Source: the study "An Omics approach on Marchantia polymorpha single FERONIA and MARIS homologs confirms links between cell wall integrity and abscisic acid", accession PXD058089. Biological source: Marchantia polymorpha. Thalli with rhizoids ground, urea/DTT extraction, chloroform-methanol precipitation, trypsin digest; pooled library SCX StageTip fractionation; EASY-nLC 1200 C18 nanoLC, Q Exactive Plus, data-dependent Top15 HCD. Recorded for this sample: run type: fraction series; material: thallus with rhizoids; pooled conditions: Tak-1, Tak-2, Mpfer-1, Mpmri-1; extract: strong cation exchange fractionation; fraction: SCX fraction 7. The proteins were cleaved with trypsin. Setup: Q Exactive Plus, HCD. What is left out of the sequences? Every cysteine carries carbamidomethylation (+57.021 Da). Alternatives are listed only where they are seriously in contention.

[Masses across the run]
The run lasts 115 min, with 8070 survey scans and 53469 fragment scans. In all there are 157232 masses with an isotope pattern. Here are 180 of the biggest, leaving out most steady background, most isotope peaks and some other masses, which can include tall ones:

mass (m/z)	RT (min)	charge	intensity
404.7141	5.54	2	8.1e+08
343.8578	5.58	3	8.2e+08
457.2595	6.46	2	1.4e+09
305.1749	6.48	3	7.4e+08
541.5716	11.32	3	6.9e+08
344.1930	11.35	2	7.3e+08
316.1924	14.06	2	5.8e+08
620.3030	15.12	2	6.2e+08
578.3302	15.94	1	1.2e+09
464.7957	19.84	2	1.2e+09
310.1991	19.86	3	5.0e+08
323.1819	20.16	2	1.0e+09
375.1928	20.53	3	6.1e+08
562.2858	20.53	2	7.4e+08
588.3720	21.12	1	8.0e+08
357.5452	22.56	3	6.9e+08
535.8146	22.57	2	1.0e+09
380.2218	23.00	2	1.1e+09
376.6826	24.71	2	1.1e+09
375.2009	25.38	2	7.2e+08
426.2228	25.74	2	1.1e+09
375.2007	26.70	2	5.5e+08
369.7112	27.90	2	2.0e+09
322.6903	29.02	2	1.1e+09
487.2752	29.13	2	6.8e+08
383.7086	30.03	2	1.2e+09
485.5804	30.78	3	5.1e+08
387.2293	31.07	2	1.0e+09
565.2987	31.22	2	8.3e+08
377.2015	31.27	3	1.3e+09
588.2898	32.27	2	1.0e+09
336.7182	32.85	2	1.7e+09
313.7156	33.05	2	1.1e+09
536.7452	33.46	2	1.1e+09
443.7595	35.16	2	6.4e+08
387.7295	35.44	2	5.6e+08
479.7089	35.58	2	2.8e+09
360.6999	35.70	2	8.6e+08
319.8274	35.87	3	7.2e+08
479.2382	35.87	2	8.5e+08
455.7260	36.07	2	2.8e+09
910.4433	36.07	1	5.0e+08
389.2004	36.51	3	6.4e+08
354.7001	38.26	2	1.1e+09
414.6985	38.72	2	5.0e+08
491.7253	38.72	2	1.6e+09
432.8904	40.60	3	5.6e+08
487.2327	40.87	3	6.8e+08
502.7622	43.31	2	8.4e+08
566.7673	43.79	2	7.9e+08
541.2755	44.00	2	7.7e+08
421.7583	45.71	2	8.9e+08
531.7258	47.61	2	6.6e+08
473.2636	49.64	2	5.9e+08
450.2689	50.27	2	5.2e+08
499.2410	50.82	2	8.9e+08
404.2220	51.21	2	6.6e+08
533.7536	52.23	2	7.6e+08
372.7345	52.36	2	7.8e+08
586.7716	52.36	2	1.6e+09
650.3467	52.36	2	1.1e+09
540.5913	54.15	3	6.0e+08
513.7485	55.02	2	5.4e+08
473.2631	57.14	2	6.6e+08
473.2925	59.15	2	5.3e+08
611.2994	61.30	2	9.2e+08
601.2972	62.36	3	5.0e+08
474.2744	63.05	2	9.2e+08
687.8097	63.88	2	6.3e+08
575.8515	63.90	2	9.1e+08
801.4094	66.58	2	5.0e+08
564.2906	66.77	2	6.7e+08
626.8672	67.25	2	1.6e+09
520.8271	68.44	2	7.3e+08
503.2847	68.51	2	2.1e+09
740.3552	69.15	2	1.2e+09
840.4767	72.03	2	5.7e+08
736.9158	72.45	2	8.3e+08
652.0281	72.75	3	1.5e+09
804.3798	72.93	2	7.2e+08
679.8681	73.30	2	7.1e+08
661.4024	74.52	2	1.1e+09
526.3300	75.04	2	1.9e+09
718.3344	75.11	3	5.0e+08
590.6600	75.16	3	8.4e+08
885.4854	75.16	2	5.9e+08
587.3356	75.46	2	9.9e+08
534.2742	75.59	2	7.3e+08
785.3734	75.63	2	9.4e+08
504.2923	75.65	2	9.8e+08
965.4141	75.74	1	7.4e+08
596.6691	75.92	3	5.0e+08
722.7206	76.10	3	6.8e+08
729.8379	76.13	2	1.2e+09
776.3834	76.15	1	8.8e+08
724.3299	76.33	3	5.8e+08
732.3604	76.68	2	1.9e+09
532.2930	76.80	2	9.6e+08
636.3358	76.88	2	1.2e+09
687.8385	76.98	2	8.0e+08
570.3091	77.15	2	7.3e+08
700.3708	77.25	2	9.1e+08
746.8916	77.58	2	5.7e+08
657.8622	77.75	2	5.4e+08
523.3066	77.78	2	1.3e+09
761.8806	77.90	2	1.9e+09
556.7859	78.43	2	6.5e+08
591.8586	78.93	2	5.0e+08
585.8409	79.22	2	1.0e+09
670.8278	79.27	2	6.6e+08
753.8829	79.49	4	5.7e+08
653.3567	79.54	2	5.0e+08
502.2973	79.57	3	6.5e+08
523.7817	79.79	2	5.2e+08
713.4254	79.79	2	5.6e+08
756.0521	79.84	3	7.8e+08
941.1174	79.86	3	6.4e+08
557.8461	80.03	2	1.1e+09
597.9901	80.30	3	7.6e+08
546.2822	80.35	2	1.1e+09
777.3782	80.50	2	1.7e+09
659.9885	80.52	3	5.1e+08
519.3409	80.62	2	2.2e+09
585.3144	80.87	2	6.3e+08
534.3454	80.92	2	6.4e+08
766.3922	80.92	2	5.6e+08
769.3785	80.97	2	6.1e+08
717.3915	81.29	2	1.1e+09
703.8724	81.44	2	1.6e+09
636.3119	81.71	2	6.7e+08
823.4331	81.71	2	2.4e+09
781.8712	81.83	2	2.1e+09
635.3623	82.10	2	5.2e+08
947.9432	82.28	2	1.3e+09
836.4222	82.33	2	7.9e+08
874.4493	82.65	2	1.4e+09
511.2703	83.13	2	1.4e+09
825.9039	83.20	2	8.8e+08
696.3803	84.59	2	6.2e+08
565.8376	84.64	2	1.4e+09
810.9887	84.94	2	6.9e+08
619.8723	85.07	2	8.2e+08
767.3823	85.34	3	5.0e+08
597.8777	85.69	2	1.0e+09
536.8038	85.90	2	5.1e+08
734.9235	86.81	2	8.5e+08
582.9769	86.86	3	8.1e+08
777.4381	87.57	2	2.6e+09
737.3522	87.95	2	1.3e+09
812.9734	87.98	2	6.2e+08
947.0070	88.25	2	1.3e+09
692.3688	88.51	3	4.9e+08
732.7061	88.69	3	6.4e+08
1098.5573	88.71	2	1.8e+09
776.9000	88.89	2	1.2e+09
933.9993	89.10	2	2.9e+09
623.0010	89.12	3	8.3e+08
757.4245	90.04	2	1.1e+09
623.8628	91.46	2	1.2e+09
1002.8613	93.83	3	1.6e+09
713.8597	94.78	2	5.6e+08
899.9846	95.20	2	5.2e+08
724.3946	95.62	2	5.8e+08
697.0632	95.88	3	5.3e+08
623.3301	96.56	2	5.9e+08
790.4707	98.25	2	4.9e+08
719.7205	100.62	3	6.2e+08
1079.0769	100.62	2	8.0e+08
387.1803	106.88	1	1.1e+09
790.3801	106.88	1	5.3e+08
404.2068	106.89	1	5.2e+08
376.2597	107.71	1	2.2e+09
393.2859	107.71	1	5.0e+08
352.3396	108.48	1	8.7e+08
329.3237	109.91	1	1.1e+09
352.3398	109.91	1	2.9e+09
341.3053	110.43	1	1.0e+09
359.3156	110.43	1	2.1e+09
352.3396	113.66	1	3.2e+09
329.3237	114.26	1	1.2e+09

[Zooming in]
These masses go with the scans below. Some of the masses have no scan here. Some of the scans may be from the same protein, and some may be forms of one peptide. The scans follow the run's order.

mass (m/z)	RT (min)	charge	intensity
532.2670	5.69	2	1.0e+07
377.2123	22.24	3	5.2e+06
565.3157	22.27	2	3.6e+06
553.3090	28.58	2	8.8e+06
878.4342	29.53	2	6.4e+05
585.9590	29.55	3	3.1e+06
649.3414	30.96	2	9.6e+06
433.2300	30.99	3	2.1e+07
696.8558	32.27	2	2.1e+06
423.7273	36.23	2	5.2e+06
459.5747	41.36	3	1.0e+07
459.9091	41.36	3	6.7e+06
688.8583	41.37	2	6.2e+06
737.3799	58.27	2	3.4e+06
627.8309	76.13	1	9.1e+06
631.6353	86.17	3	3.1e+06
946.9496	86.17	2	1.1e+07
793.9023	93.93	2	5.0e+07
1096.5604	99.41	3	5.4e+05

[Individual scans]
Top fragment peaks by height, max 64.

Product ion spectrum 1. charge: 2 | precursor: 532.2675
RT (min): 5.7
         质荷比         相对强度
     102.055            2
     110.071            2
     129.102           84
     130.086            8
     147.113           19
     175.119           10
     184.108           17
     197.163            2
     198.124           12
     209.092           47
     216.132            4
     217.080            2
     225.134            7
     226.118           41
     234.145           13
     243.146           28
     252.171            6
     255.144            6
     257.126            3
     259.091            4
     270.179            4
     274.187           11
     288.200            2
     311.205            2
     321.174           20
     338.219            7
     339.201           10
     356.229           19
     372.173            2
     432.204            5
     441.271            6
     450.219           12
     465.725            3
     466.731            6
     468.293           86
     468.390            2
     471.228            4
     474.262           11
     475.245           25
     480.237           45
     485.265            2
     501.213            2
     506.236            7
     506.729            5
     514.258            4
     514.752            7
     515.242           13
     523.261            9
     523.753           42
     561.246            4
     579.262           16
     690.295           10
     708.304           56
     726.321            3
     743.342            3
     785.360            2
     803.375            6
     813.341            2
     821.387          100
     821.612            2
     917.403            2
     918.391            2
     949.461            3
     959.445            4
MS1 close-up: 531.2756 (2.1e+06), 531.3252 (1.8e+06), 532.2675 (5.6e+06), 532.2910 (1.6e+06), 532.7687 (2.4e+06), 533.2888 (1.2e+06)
Peak annotations: y1 +K 147.113, y2 +S 234.145, y3 +S 321.174, y4 +E 450.219, y5 +E 579.262, y6 +E 708.304, y7 +L 821.387, y8++ +K 475.245, b2 +NK 243.146, b3 +L 356.229, y1-H2O 129.102, y1-NH3 130.086, y2-H2O 216.132, y4-H2O 432.204, y5-H2O 561.246, y6-H2O 690.295, y7-H2O 803.375, y8-NH3++ 466.731, b2-H2O 225.134, b2-NH3 226.118, b3-H2O 338.219, b3-NH3 339.201, parent-H2O++ 523.261, parent-NH3++ 523.753, internal ES 217.080, internal EE 259.091, internal LEE 372.173, imm(E) 102.055
Peptide: NKLEEESSK
Match probability: 99%
Other contenders: none close
Source protein: C2 domain-containing protein (AXG93_879s1070, A0A176WS12)

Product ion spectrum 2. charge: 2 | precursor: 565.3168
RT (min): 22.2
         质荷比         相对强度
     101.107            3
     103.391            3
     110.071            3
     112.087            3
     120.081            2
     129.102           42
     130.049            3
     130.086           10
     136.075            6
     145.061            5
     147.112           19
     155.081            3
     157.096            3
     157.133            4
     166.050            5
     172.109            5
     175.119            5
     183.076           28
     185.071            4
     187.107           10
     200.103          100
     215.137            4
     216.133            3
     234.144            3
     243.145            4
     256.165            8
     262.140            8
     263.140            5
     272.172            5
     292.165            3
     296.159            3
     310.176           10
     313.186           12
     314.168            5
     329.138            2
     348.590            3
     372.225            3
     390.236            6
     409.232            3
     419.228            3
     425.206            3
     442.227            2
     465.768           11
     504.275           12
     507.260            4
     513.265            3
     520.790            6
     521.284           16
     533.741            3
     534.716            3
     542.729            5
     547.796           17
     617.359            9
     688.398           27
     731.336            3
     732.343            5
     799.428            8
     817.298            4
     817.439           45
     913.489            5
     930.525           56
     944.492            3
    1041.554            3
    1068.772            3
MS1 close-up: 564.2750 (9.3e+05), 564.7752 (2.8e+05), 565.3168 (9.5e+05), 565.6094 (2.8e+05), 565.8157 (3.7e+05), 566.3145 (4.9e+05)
Peak annotations: y1 +K 147.112, y2 +D 262.140, y3 +K 390.236, y4 +N 504.275, y5 +L 617.359, y6 +A 688.398, y7 +E 817.439, y8 +I 930.525, y8++ 465.768, b2 +AQ 200.103, b3 +I 313.186, b4 +E 442.227, b5 +A 513.265, y1-H2O 129.102, y1-NH3 130.086, y3-H2O 372.225, y7-H2O 799.428, y8-NH3 913.489, y9-NH3 1041.554, y9-H2O++ 520.790, y9-NH3++ 521.284, b2-NH3 183.076, b3-NH3 296.159, b4-NH3 425.206, a2 172.109, internal NK 243.145, internal IEA 314.168, imm(K) 101.107
Peptide: AQIEALNKDK
Match probability: 99%
Other contenders: none close
Source protein: C2 domain-containing protein (AXG93_879s1070, A0A176WS12)

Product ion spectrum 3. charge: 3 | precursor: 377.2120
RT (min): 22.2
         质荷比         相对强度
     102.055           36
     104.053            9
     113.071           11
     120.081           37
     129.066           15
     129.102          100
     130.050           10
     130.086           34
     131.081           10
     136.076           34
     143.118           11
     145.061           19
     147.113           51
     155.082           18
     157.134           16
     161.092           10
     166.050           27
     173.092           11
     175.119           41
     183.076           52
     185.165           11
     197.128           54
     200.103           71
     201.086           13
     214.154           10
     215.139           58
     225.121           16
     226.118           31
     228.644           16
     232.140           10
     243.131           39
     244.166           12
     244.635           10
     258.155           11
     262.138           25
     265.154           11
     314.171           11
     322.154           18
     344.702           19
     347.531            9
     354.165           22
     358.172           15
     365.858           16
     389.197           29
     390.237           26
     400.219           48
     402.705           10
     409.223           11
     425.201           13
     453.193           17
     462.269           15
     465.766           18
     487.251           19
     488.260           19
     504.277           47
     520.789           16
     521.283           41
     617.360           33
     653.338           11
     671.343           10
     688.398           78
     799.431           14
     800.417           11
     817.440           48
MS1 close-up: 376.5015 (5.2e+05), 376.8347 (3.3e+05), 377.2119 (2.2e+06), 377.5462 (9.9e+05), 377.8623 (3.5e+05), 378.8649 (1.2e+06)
Same neutral mass as scan 2, in a different charge state and at about the same time. Shared peaks include that scan's y1, y2, y3, y4, y5, y6, y7 and y8++.
Peak annotations: y1 +K 147.113, y2 +D 262.138, y3 +K 390.237, y4 +N 504.277, y5 +L 617.360, y6 +A 688.398, y6++ 344.702, y7 +E 817.440, y7++ 409.223, y8++ +I 465.766, b2 +AQ 200.103, y1-H2O 129.102, y1-NH3 130.086, y4-NH3 487.251, y7-H2O 799.431, y7-NH3 800.417, y7-H2O++ 400.219, y9-H2O++ 520.789, y9-NH3++ 521.283, b2-NH3 183.076, b4-NH3 425.201, internal EA-CO 173.092, internal EA 201.086, internal IE-CO 215.139, internal IE-H2O 225.121, internal IE 243.131, internal IEA 314.171, internal NKD 358.172, imm(E) 102.055
Peptide: AQIEALNKDK
Match probability: 99%
Other contenders: none close
Source protein: C2 domain-containing protein (AXG93_879s1070, A0A176WS12)

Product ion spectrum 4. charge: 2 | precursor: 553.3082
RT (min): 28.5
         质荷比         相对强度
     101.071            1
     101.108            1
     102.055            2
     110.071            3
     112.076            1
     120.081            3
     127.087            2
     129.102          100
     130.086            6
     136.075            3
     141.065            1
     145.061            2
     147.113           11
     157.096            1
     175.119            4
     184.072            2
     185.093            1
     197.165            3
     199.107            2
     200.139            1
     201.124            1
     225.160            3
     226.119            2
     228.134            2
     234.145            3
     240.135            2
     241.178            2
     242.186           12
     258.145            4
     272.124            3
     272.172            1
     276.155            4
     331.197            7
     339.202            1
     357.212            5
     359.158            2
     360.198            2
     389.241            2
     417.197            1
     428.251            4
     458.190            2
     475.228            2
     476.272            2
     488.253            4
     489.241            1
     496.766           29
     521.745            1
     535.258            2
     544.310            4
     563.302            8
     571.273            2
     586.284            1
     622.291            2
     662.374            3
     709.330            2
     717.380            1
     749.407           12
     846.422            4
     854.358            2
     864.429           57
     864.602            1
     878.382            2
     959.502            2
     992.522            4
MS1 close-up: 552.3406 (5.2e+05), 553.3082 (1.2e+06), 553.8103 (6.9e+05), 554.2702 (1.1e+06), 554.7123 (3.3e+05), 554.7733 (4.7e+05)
Peak annotations: y1 +K 147.113, y2 +E 276.155, y3 +L 389.241, y4 +S 476.272, y5 +S 563.302, y6 +V 662.374, y7 +S 749.407, y8 +D 864.429, y9 +K 992.522, y9++ 496.766, b2 +LK 242.186, b3 +D 357.212, b7 717.380, b9 +LE 959.502, y1-H2O 129.102, y1-NH3 130.086, y2-H2O 258.145, y8-H2O 846.422, y9-NH3++ 488.253, b2-NH3 225.160, b3-H2O 339.202, internal SL 201.124, internal SSLE 417.197, imm(K) 101.108, imm(E) 102.055
Peptide: LKDSVSSLEK
Match probability: 99%
Other contenders: none close
Source protein: C2 domain-containing protein (AXG93_879s1070, A0A176WS12)

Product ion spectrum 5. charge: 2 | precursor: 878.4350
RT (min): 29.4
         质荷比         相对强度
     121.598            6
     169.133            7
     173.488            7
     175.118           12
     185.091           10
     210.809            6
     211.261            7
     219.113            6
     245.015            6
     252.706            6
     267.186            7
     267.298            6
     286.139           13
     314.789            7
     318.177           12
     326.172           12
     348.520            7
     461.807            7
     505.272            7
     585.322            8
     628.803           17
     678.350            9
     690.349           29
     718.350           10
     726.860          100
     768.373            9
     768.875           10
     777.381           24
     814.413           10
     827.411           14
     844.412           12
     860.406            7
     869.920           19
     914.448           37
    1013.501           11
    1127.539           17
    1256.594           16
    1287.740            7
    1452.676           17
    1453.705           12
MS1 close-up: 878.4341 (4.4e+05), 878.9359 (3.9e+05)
Peak annotations: y1 +R 175.118, y5 505.272, y7 +GQ 690.349, y8 +H 827.411, y9 +S 914.448, y10 +V 1013.501, y11 +N 1127.539, y12 +E 1256.594, y12++ 628.803, y14++ +PV 726.860, y15++ +T 777.381, y14-NH3++ 718.350, y15-H2O++ 768.373, y15-NH3++ 768.875, b2-H2O 185.091, b3-H2O 286.139, parent-NH3++ 869.920, internal PVE 326.172
Peptide: TTTPVENVSHGQGSSVR
Match probability: 99%
Other contenders: none close
Source protein: SWI/SNF complex subunit SWI3D (AXG93_3986s1110, A0A176VTG7)

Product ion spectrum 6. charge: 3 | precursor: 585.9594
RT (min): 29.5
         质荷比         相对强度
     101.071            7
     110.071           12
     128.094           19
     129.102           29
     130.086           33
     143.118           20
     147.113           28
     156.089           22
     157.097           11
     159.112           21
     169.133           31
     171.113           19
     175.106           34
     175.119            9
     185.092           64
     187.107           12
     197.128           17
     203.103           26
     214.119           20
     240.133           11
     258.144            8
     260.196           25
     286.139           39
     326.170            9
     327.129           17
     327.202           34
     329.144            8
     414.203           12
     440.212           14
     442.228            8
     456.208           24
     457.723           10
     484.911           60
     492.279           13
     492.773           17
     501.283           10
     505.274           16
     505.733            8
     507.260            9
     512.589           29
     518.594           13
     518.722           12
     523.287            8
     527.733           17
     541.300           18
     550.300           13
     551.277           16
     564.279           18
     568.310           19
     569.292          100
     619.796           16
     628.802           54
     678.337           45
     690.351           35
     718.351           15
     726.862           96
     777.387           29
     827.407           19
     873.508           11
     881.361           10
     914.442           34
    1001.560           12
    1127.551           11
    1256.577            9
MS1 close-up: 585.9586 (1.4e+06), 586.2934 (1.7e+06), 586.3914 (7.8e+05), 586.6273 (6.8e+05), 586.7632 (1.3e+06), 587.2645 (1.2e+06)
Same neutral mass as scan 5, in a different charge state and at about the same time. Shared peaks include that scan's y5, y7, y8, y9, y11, y12++, y14++ and y15++.
Peak annotations: y1 +R 175.119, y5 505.274, y7 +GQ 690.351, y8 +H 827.407, y8++ 414.203, y9 +S 914.442, y9++ 457.723, y10++ +V 507.260, y11 +N 1127.551, y11++ 564.279, y12++ +E 628.802, y13++ +V 678.337, y14++ +P 726.862, y14+++ 484.911, y15++ +T 777.387, y15+++ 518.594, b2 +TT 203.103, y12-H2O++ 619.796, y14-NH3++ 718.351, b2-H2O 185.092, b3-H2O 286.139, a2 175.106, internal VS-CO 159.112, internal PV-CO 169.133, internal VS 187.107, internal PV 197.128, internal NV 214.119, internal PVE 326.170, internal PVEN 440.212, internal VENV 442.228, imm(Q) 101.071, imm(H) 110.071
Peptide: TTTPVENVSHGQGSSVR
Match probability: 99%
Other contenders: none close
Source protein: SWI/SNF complex subunit SWI3D (AXG93_3986s1110, A0A176VTG7)

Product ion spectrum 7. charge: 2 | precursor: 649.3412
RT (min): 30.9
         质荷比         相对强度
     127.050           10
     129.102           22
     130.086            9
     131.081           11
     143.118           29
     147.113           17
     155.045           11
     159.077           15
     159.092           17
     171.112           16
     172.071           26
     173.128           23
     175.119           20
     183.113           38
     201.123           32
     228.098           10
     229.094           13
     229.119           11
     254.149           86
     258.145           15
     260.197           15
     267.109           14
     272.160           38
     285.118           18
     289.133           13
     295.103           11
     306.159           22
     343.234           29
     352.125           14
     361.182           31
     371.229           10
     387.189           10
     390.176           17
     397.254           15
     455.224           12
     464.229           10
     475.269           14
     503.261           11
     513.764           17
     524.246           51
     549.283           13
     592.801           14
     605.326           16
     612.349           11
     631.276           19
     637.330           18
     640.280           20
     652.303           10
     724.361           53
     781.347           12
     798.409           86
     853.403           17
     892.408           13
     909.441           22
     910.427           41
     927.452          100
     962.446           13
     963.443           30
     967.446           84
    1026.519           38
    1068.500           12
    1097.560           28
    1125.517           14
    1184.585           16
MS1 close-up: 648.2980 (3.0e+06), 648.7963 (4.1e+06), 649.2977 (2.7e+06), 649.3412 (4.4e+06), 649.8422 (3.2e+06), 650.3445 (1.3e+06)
Peak annotations: y1 +K 147.113, y2 +L 260.197, y3 +H 397.254, y5 +NT 612.349, y7 +GE 798.409, y8 +E 927.452, y8++ 464.229, y9 +V 1026.519, y9++ 513.764, y10 +A 1097.560, y10++ 549.283, y11 +S 1184.585, y11++ 592.801, b2 +LS 201.123, b3 +A 272.160, b4 +V 371.229, y1-H2O 129.102, y1-NH3 130.086, y6-NH3 724.361, y8-H2O 909.441, y8-NH3 910.427, y8-H2O++ 455.224, b2-H2O 183.113, b3-H2O 254.149, a2 173.128, a4 343.234, internal SA-CO 131.081, internal AV-CO 143.118, internal SA 159.077, internal AV 171.112, internal VE 229.119, internal SAV 258.145, internal SAVE 387.189
Peptide: LSAVEGENTHLK
Match probability: 99%
Other contenders: none close
Source protein: C2 domain-containing protein (AXG93_879s1070, A0A176WS12)

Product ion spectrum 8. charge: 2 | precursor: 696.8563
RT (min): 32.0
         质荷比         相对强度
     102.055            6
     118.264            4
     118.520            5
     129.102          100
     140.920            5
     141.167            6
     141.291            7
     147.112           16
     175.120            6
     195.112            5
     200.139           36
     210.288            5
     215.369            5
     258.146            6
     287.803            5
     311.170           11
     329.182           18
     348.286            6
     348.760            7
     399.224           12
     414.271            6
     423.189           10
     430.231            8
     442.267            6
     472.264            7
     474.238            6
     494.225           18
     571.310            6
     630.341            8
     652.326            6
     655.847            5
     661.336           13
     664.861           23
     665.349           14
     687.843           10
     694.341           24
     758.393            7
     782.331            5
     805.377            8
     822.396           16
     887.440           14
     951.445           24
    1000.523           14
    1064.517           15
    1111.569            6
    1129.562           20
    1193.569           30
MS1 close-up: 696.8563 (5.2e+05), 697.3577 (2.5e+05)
Peak annotations: y1 +K 147.112, y3 +M(+15.99)E 423.189, y4 +A 494.225, y6 +SL 694.341, y7 +Q 822.396, y8 +E 951.445, y9 +L 1064.517, y10 +E 1193.569, y11++ +K 661.336, b2 +AK 200.139, b3 +E 329.182, b4 +L 442.267, b5 +E 571.310, y1-H2O 129.102, y2-H2O 258.146, y4-CH4SO 430.231, y6-CH4SO 630.341, y7-NH3 805.377, y8-CH4SO 887.440, y9-CH4SO 1000.523, y11-H2O++ 652.326, b3-H2O 311.170, a4 414.271, parent-H2O++ 687.843, imm(E) 102.055
Peptide: AKELEQSLAM(+15.99)EK
Match probability: 99%
Other contenders: none close
Source protein: C2 domain-containing protein (AXG93_879s1070, A0A176WS12)

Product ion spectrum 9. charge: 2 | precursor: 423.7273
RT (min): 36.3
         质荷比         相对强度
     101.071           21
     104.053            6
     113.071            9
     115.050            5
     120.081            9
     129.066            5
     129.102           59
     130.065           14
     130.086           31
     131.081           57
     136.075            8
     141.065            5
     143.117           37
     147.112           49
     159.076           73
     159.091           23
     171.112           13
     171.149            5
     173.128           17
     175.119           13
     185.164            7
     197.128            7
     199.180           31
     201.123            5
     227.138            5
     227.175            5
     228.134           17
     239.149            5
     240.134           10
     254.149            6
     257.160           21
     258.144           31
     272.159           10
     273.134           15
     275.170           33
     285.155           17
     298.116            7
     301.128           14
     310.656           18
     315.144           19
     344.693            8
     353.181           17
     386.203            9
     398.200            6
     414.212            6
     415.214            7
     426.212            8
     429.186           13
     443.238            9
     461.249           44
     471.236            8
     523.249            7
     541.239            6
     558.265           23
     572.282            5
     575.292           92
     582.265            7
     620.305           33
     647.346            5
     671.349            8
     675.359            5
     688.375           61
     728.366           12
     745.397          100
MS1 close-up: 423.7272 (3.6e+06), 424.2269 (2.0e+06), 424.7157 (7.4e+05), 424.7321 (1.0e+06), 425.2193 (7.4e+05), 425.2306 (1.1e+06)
Peak annotations: y1 +K 147.112, y2 +Q 275.170, y3 +W 461.249, y4 +N 575.292, y5 +L 688.375, y5++ 344.693, y6 +G 745.397, b2 +TG 159.076, b3 +L 272.159, b4 +N 386.203, b5 +W 572.282, y1-H2O 129.102, y1-NH3 130.086, y2-H2O 257.160, y2-NH3 258.144, y3-H2O 443.238, y4-NH3 558.265, y5-NH3 671.349, y6-NH3 728.366, b2-H2O 141.065, b3-H2O 254.149, a2 131.081, parent-NH3++ 415.214, internal GL-CO 143.117, internal GL 171.112, internal LN 228.134, internal NW-CO 273.134, internal GLN 285.155, internal NW 301.128, internal WQ 315.144, internal LNW 414.212, internal NWQ 429.186, internal GLNW 471.236, imm(Q) 101.071, imm(W) 159.091
Peptide: TGLNWQK
Match probability: 99%
Other contenders: none close
Source protein: C2 domain-containing protein (AXG93_879s1070, A0A176WS12)

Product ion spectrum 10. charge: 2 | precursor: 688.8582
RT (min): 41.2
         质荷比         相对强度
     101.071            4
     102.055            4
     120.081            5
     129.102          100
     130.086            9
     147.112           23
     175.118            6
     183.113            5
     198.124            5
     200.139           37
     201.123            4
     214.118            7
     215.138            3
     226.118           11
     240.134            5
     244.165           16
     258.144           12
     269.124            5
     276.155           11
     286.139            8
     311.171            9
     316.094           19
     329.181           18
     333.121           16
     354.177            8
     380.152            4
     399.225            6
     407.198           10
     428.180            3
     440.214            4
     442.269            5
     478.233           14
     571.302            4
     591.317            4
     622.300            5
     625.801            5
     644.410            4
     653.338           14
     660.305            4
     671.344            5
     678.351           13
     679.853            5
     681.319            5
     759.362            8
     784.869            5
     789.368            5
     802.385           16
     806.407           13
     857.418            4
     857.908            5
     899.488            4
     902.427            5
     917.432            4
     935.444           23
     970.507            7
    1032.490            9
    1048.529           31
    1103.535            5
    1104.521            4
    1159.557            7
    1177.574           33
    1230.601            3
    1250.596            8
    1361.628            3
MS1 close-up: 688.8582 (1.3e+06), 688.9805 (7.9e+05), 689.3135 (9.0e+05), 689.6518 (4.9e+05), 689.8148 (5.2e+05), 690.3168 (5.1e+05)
Compared with scan 8, this peptide measures about 16.00 Da lighter. Shared peaks include that scan's b2, b3, b4, b5 and y1. Moved by the same mass: that scan's y3 to 407.198, y4 to 478.233, y6 to 678.351, y7 to 806.407, y8 to 935.444.
Peak annotations: y1 +K 147.112, y2 +E 276.155, y3 +M 407.198, y4 +A 478.233, y5 +L 591.317, y6 +S 678.351, y7 +Q 806.407, y8 +E 935.444, y9 +L 1048.529, y10 +E 1177.574, y11++ +K 653.338, b2 +AK 200.139, b3 +E 329.181, b4 +L 442.269, b5 +E 571.302, b8 +QSL 899.488, b9 +A 970.507, b11 +ME 1230.601, y1-H2O 129.102, y1-NH3 130.086, y2-H2O 258.144, y8-H2O 917.432, y10-H2O 1159.557, b2-NH3 183.113, b3-H2O 311.171, parent-H2O++ 679.853, internal SL 201.123, imm(Q) 101.071, imm(E) 102.055
Peptide: AKELEQSLAMEK
Match probability: 99%
Other contenders: none close
Source protein: C2 domain-containing protein (AXG93_879s1070, A0A176WS12)

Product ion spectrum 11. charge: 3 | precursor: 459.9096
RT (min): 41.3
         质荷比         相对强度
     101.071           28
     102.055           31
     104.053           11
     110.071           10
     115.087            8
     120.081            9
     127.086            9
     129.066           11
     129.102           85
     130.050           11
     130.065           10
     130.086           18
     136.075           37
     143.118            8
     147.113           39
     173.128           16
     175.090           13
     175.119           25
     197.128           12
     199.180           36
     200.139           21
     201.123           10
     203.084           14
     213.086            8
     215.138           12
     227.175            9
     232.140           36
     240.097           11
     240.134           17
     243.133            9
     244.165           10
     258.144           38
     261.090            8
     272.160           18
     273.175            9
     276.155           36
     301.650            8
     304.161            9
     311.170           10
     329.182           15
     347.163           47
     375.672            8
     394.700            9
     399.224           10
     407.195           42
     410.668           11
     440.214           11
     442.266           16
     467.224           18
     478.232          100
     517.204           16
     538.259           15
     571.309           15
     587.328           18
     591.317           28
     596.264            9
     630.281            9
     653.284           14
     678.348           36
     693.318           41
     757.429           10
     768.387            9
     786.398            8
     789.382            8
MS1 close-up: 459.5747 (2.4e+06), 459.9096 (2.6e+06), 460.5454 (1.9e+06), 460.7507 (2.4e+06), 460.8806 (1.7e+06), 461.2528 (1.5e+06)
Peak annotations: y1 +K 147.113, y2 +E 276.155, y3 +M 407.195, y4 +A 478.232, y5 +L 591.317, y6 +S 678.348, b2 +AK 200.139, b3 +E 329.182, b4 +L 442.266, b5 +E 571.309, b7 +QS 786.398, y1-H2O 129.102, y1-NH3 130.086, y2-H2O 258.144, y7-NH3 789.382, y7-H2O++ 394.700, b3-H2O 311.170, b7-H2O 768.387, internal SLA 272.160, imm(Q) 101.071, imm(E) 102.055, imm(M) 104.053
Peptide: AKELEQSLAMEK as its M+1 isotope
Match probability: 99%
Other contenders: none close
Source protein: C2 domain-containing protein (AXG93_879s1070, A0A176WS12)

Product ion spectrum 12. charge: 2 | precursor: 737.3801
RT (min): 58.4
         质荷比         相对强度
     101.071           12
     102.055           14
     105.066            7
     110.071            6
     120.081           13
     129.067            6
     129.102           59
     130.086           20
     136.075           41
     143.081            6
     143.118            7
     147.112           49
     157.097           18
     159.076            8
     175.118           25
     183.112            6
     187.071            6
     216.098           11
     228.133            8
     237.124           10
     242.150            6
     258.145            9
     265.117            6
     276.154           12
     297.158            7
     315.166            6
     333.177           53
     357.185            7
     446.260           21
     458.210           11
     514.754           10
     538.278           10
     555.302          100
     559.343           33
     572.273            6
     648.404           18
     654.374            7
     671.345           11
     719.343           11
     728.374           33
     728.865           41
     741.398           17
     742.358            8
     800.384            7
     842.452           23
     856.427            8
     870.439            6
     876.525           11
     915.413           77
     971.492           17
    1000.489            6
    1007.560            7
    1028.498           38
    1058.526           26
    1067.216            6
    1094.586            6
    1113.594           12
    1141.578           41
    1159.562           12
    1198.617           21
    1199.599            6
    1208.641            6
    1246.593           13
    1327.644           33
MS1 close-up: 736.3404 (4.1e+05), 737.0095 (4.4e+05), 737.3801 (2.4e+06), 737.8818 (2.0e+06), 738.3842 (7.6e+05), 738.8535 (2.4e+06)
Peak annotations: y1 +K 147.112, y2 +E 276.154, y3 +G 333.177, y4 +L 446.260, y5 +L 559.343, b3 +RAE 357.185, b5 +SQ 572.273, b6 +V 671.345, b7 +E 800.384, b8 +D 915.413, b8++ 458.210, b9 +L 1028.498, b9++ 514.754, b10 +L 1141.578, b12 +GE 1327.644, y1-H2O 129.102, y1-NH3 130.086, y2-H2O 258.145, y3-H2O 315.166, parent-H2O++ 728.374, parent-NH3++ 728.865, internal GE-CO 159.076, internal GE 187.071, internal SQ 216.098, imm(Q) 101.071, imm(E) 102.055
Peptide: RAESQVEDLLGEK
Match probability: 99%
Other contenders: none close
Source protein: C2 domain-containing protein (AXG93_879s1070, A0A176WS12)
Likely also present: VGASTSETSVPPWR, 2+, precursor 737.37. Ions: b2 157.097, y1 175.118, b3 228.133, y4 555.302, y5 654.374, y6 741.398, y7 842.452, y8 971.492, y9 1058.526, y11 1246.593

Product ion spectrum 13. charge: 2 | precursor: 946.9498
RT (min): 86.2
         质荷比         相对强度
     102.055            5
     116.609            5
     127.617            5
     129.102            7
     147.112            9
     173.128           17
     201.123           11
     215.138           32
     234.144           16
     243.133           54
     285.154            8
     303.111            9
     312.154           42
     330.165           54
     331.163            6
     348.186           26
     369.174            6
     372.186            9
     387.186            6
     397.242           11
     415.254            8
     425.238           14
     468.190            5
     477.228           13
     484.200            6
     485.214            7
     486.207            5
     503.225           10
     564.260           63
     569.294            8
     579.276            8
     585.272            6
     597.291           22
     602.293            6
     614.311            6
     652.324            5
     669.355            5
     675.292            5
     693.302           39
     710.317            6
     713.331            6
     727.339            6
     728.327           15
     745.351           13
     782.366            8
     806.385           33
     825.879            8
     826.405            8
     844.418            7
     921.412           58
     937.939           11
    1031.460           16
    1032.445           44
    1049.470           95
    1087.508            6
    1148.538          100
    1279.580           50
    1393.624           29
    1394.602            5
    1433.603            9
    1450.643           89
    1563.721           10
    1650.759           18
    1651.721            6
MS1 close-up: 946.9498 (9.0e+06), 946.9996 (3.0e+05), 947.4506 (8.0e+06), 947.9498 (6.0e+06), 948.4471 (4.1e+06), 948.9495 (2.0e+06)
Peak annotations: y1 +K 147.112, y2 +S 234.144, y3 +N 348.186, y4 +E 477.228, y5 +S 564.260, y6 +E 693.302, y7 +L 806.385, y8 +D 921.412, y9 +Q 1049.470, y10 +V 1148.538, y11 +M 1279.580, y12 +N 1393.624, y13 +G 1450.643, y14 +L 1563.721, y14++ 782.366, y15 +S 1650.759, y15++ 825.879, b2 +LE 243.133, b3 +S 330.165, b6 +LGN 614.311, b7 +M 745.351, b8 +V 844.418, b10 +QD 1087.508, y1-H2O 129.102, y3-NH3 331.163, y6-H2O 675.292, y9-H2O 1031.460, y9-NH3 1032.445, y13-NH3 1433.603, b3-H2O 312.154, b4-H2O 425.238, b6-NH3 597.291, b7-H2O 727.339, b7-NH3 728.327, b8-H2O 826.405, a2 215.138, parent-H2O++ 937.939, internal SL-CO 173.128, internal SL 201.123, internal LGN 285.154, internal GNM 303.111, internal SLGN 372.186, internal ESLG 387.186, imm(E) 102.055
Peptide: LESLGNMVQDLESENSK
Match probability: 99%
Other contenders: none close
Source protein: C2 domain-containing protein (AXG93_879s1070, A0A176WS12)

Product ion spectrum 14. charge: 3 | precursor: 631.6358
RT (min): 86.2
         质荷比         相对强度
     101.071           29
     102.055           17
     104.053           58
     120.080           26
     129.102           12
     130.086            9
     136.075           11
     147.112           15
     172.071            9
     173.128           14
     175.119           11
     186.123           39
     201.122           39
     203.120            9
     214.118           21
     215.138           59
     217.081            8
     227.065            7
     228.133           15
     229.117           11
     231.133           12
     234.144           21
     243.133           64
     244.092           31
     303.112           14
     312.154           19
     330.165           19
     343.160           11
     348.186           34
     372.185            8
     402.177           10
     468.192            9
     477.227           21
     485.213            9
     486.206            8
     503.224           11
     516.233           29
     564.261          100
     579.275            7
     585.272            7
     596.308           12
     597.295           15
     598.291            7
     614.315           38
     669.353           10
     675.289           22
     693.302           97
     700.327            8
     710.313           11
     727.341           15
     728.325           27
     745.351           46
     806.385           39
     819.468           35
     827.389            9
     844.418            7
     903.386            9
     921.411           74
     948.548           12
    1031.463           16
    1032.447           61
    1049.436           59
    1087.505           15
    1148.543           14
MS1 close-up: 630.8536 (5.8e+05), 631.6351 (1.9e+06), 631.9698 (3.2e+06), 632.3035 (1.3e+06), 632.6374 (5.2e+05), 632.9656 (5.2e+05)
Same neutral mass as scan 13, in a different charge state and at about the same time. The peaks in common include scan 13's y2, y3, y4, y5, y6, y7, y8 and y10.
Peak annotations: y1 +K 147.112, y2 +S 234.144, y3 +N 348.186, y4 +E 477.227, y5 +S 564.261, y6 +E 693.302, y7 +L 806.385, y8 +D 921.411, y10 +VQ 1148.543, b2 +LE 243.133, b3 +S 330.165, b6 +LGN 614.315, b7 +M 745.351, b8 +V 844.418, b10 +QD 1087.505, y1-H2O 129.102, y1-NH3 130.086, y6-H2O 675.289, y9-H2O 1031.463, y9-NH3 1032.447, y9-H2O++ 516.233, b3-H2O 312.154, b7-H2O 727.341, b7-NH3 728.325, b8-NH3 827.389, a2 215.138, internal GN 172.071, internal SL-CO 173.128, internal SL 201.122, internal ES 217.081, internal VQ 228.133, internal DL 229.117, internal QD 244.092, internal GNM 303.112, internal VQD 343.160, internal SLGN 372.185, internal GNMV 402.177, imm(Q) 101.071, imm(E) 102.055, imm(M) 104.053
Peptide: LESLGNMVQDLESENSK
Match probability: 99%
Other contenders: none close
Source protein: C2 domain-containing protein (AXG93_879s1070, A0A176WS12)

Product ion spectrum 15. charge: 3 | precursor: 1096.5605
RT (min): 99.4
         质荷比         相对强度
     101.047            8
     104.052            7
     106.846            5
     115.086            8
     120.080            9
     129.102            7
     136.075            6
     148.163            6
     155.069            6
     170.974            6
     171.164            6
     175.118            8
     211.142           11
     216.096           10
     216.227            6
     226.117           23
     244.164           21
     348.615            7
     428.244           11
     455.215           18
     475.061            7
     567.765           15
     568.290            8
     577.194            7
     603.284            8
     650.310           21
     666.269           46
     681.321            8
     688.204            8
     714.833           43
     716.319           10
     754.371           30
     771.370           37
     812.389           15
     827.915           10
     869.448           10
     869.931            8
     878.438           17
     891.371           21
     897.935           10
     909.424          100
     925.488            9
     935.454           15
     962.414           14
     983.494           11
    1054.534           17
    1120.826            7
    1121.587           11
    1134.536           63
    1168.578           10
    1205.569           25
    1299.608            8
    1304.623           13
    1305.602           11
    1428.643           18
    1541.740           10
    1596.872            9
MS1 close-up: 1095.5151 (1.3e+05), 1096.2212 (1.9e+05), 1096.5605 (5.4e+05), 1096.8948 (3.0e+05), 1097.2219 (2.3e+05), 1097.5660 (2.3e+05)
Peak annotations: y2 +PK 244.164, y8 812.389, y9 +P 909.424, y9++ 455.215, y11 +PQ 1134.536, y11++ 567.765, y12 +A 1205.569, y12++ 603.284, y13 +V 1304.623, b2 +LP 211.142, b5 +IED 568.290, b8 +PFL 925.488, b9 +E 1054.534, b10 +N 1168.578, b11 +M 1299.608, b12 +E 1428.643, b13 +L 1541.740, y1-H2O 129.102, internal TGG 216.096, internal PQ 226.117, imm(M) 104.052, imm(F) 120.080
Peptide: LPIEDPFLENMELLTGGIVAPQPPPGDSDPK as its M+1 isotope
Match probability: 85%
Other contenders: PLIEDPFLENMELLTGGIVAPQPPPGDSDPK as its M+1 isotope (confidence 5%)
Two adjacent residues could be the other way round.
Source protein: SWI/SNF complex subunit SWI3D (AXG93_3986s1110, A0A176VTG7)

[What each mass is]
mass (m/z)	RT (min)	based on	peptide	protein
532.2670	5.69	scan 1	NKLEEESSK	C2 domain-containing protein (A0A176WS12)
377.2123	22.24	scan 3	AQIEALNKDK	C2 domain-containing protein (A0A176WS12)
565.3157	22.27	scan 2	AQIEALNKDK	C2 domain-containing protein (A0A176WS12)
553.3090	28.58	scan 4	LKDSVSSLEK	C2 domain-containing protein (A0A176WS12)
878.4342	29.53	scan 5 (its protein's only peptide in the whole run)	TTTPVENVSHGQGSSVR	SWI/SNF complex subunit SWI3D (A0A176VTG7) (rests on one peptide)
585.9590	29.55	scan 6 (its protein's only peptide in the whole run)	TTTPVENVSHGQGSSVR	SWI/SNF complex subunit SWI3D (A0A176VTG7) (rests on one peptide)
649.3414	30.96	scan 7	LSAVEGENTHLK	C2 domain-containing protein (A0A176WS12)
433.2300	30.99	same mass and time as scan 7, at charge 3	LSAVEGENTHLK	C2 domain-containing protein (A0A176WS12)
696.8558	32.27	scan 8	AKELEQSLAM(+15.99)EK	C2 domain-containing protein (A0A176WS12)
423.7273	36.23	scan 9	TGLNWQK	C2 domain-containing protein (A0A176WS12)
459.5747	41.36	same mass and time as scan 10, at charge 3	AKELEQSLAMEK	C2 domain-containing protein (A0A176WS12)
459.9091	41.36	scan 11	AKELEQSLAMEK as its M+1 isotope	C2 domain-containing protein (A0A176WS12)
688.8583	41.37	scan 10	AKELEQSLAMEK	C2 domain-containing protein (A0A176WS12)
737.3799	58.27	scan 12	RAESQVEDLLGEK	C2 domain-containing protein (A0A176WS12)
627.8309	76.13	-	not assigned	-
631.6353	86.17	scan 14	LESLGNMVQDLESENSK	C2 domain-containing protein (A0A176WS12)
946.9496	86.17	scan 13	LESLGNMVQDLESENSK	C2 domain-containing protein (A0A176WS12)
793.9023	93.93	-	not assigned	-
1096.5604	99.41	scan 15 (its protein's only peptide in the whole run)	LPIEDPFLENMELLTGGIVAPQPPPGDSDPK as its M+1 isotope	SWI/SNF complex subunit SWI3D (A0A176VTG7) (rests on one peptide)

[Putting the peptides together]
- Scans 1, 2, 3, 4, 7, 8, 9, 10, 11, 12, 13 and 14: 8 peptides of C2 domain-containing protein (AXG93_879s1070, A0A176WS12). These scans cover residues 821-832, 906-914, 1000-1026, 1075-1081, 1160-1169, 1325-1337 and 1418-1429 of its 1505 residues.
- Scans 5, 6 and 15: 2 peptides of SWI/SNF complex subunit SWI3D (AXG93_3986s1110, A0A176VTG7). These scans cover residues 176-192 and 487-517 of its 1024 residues.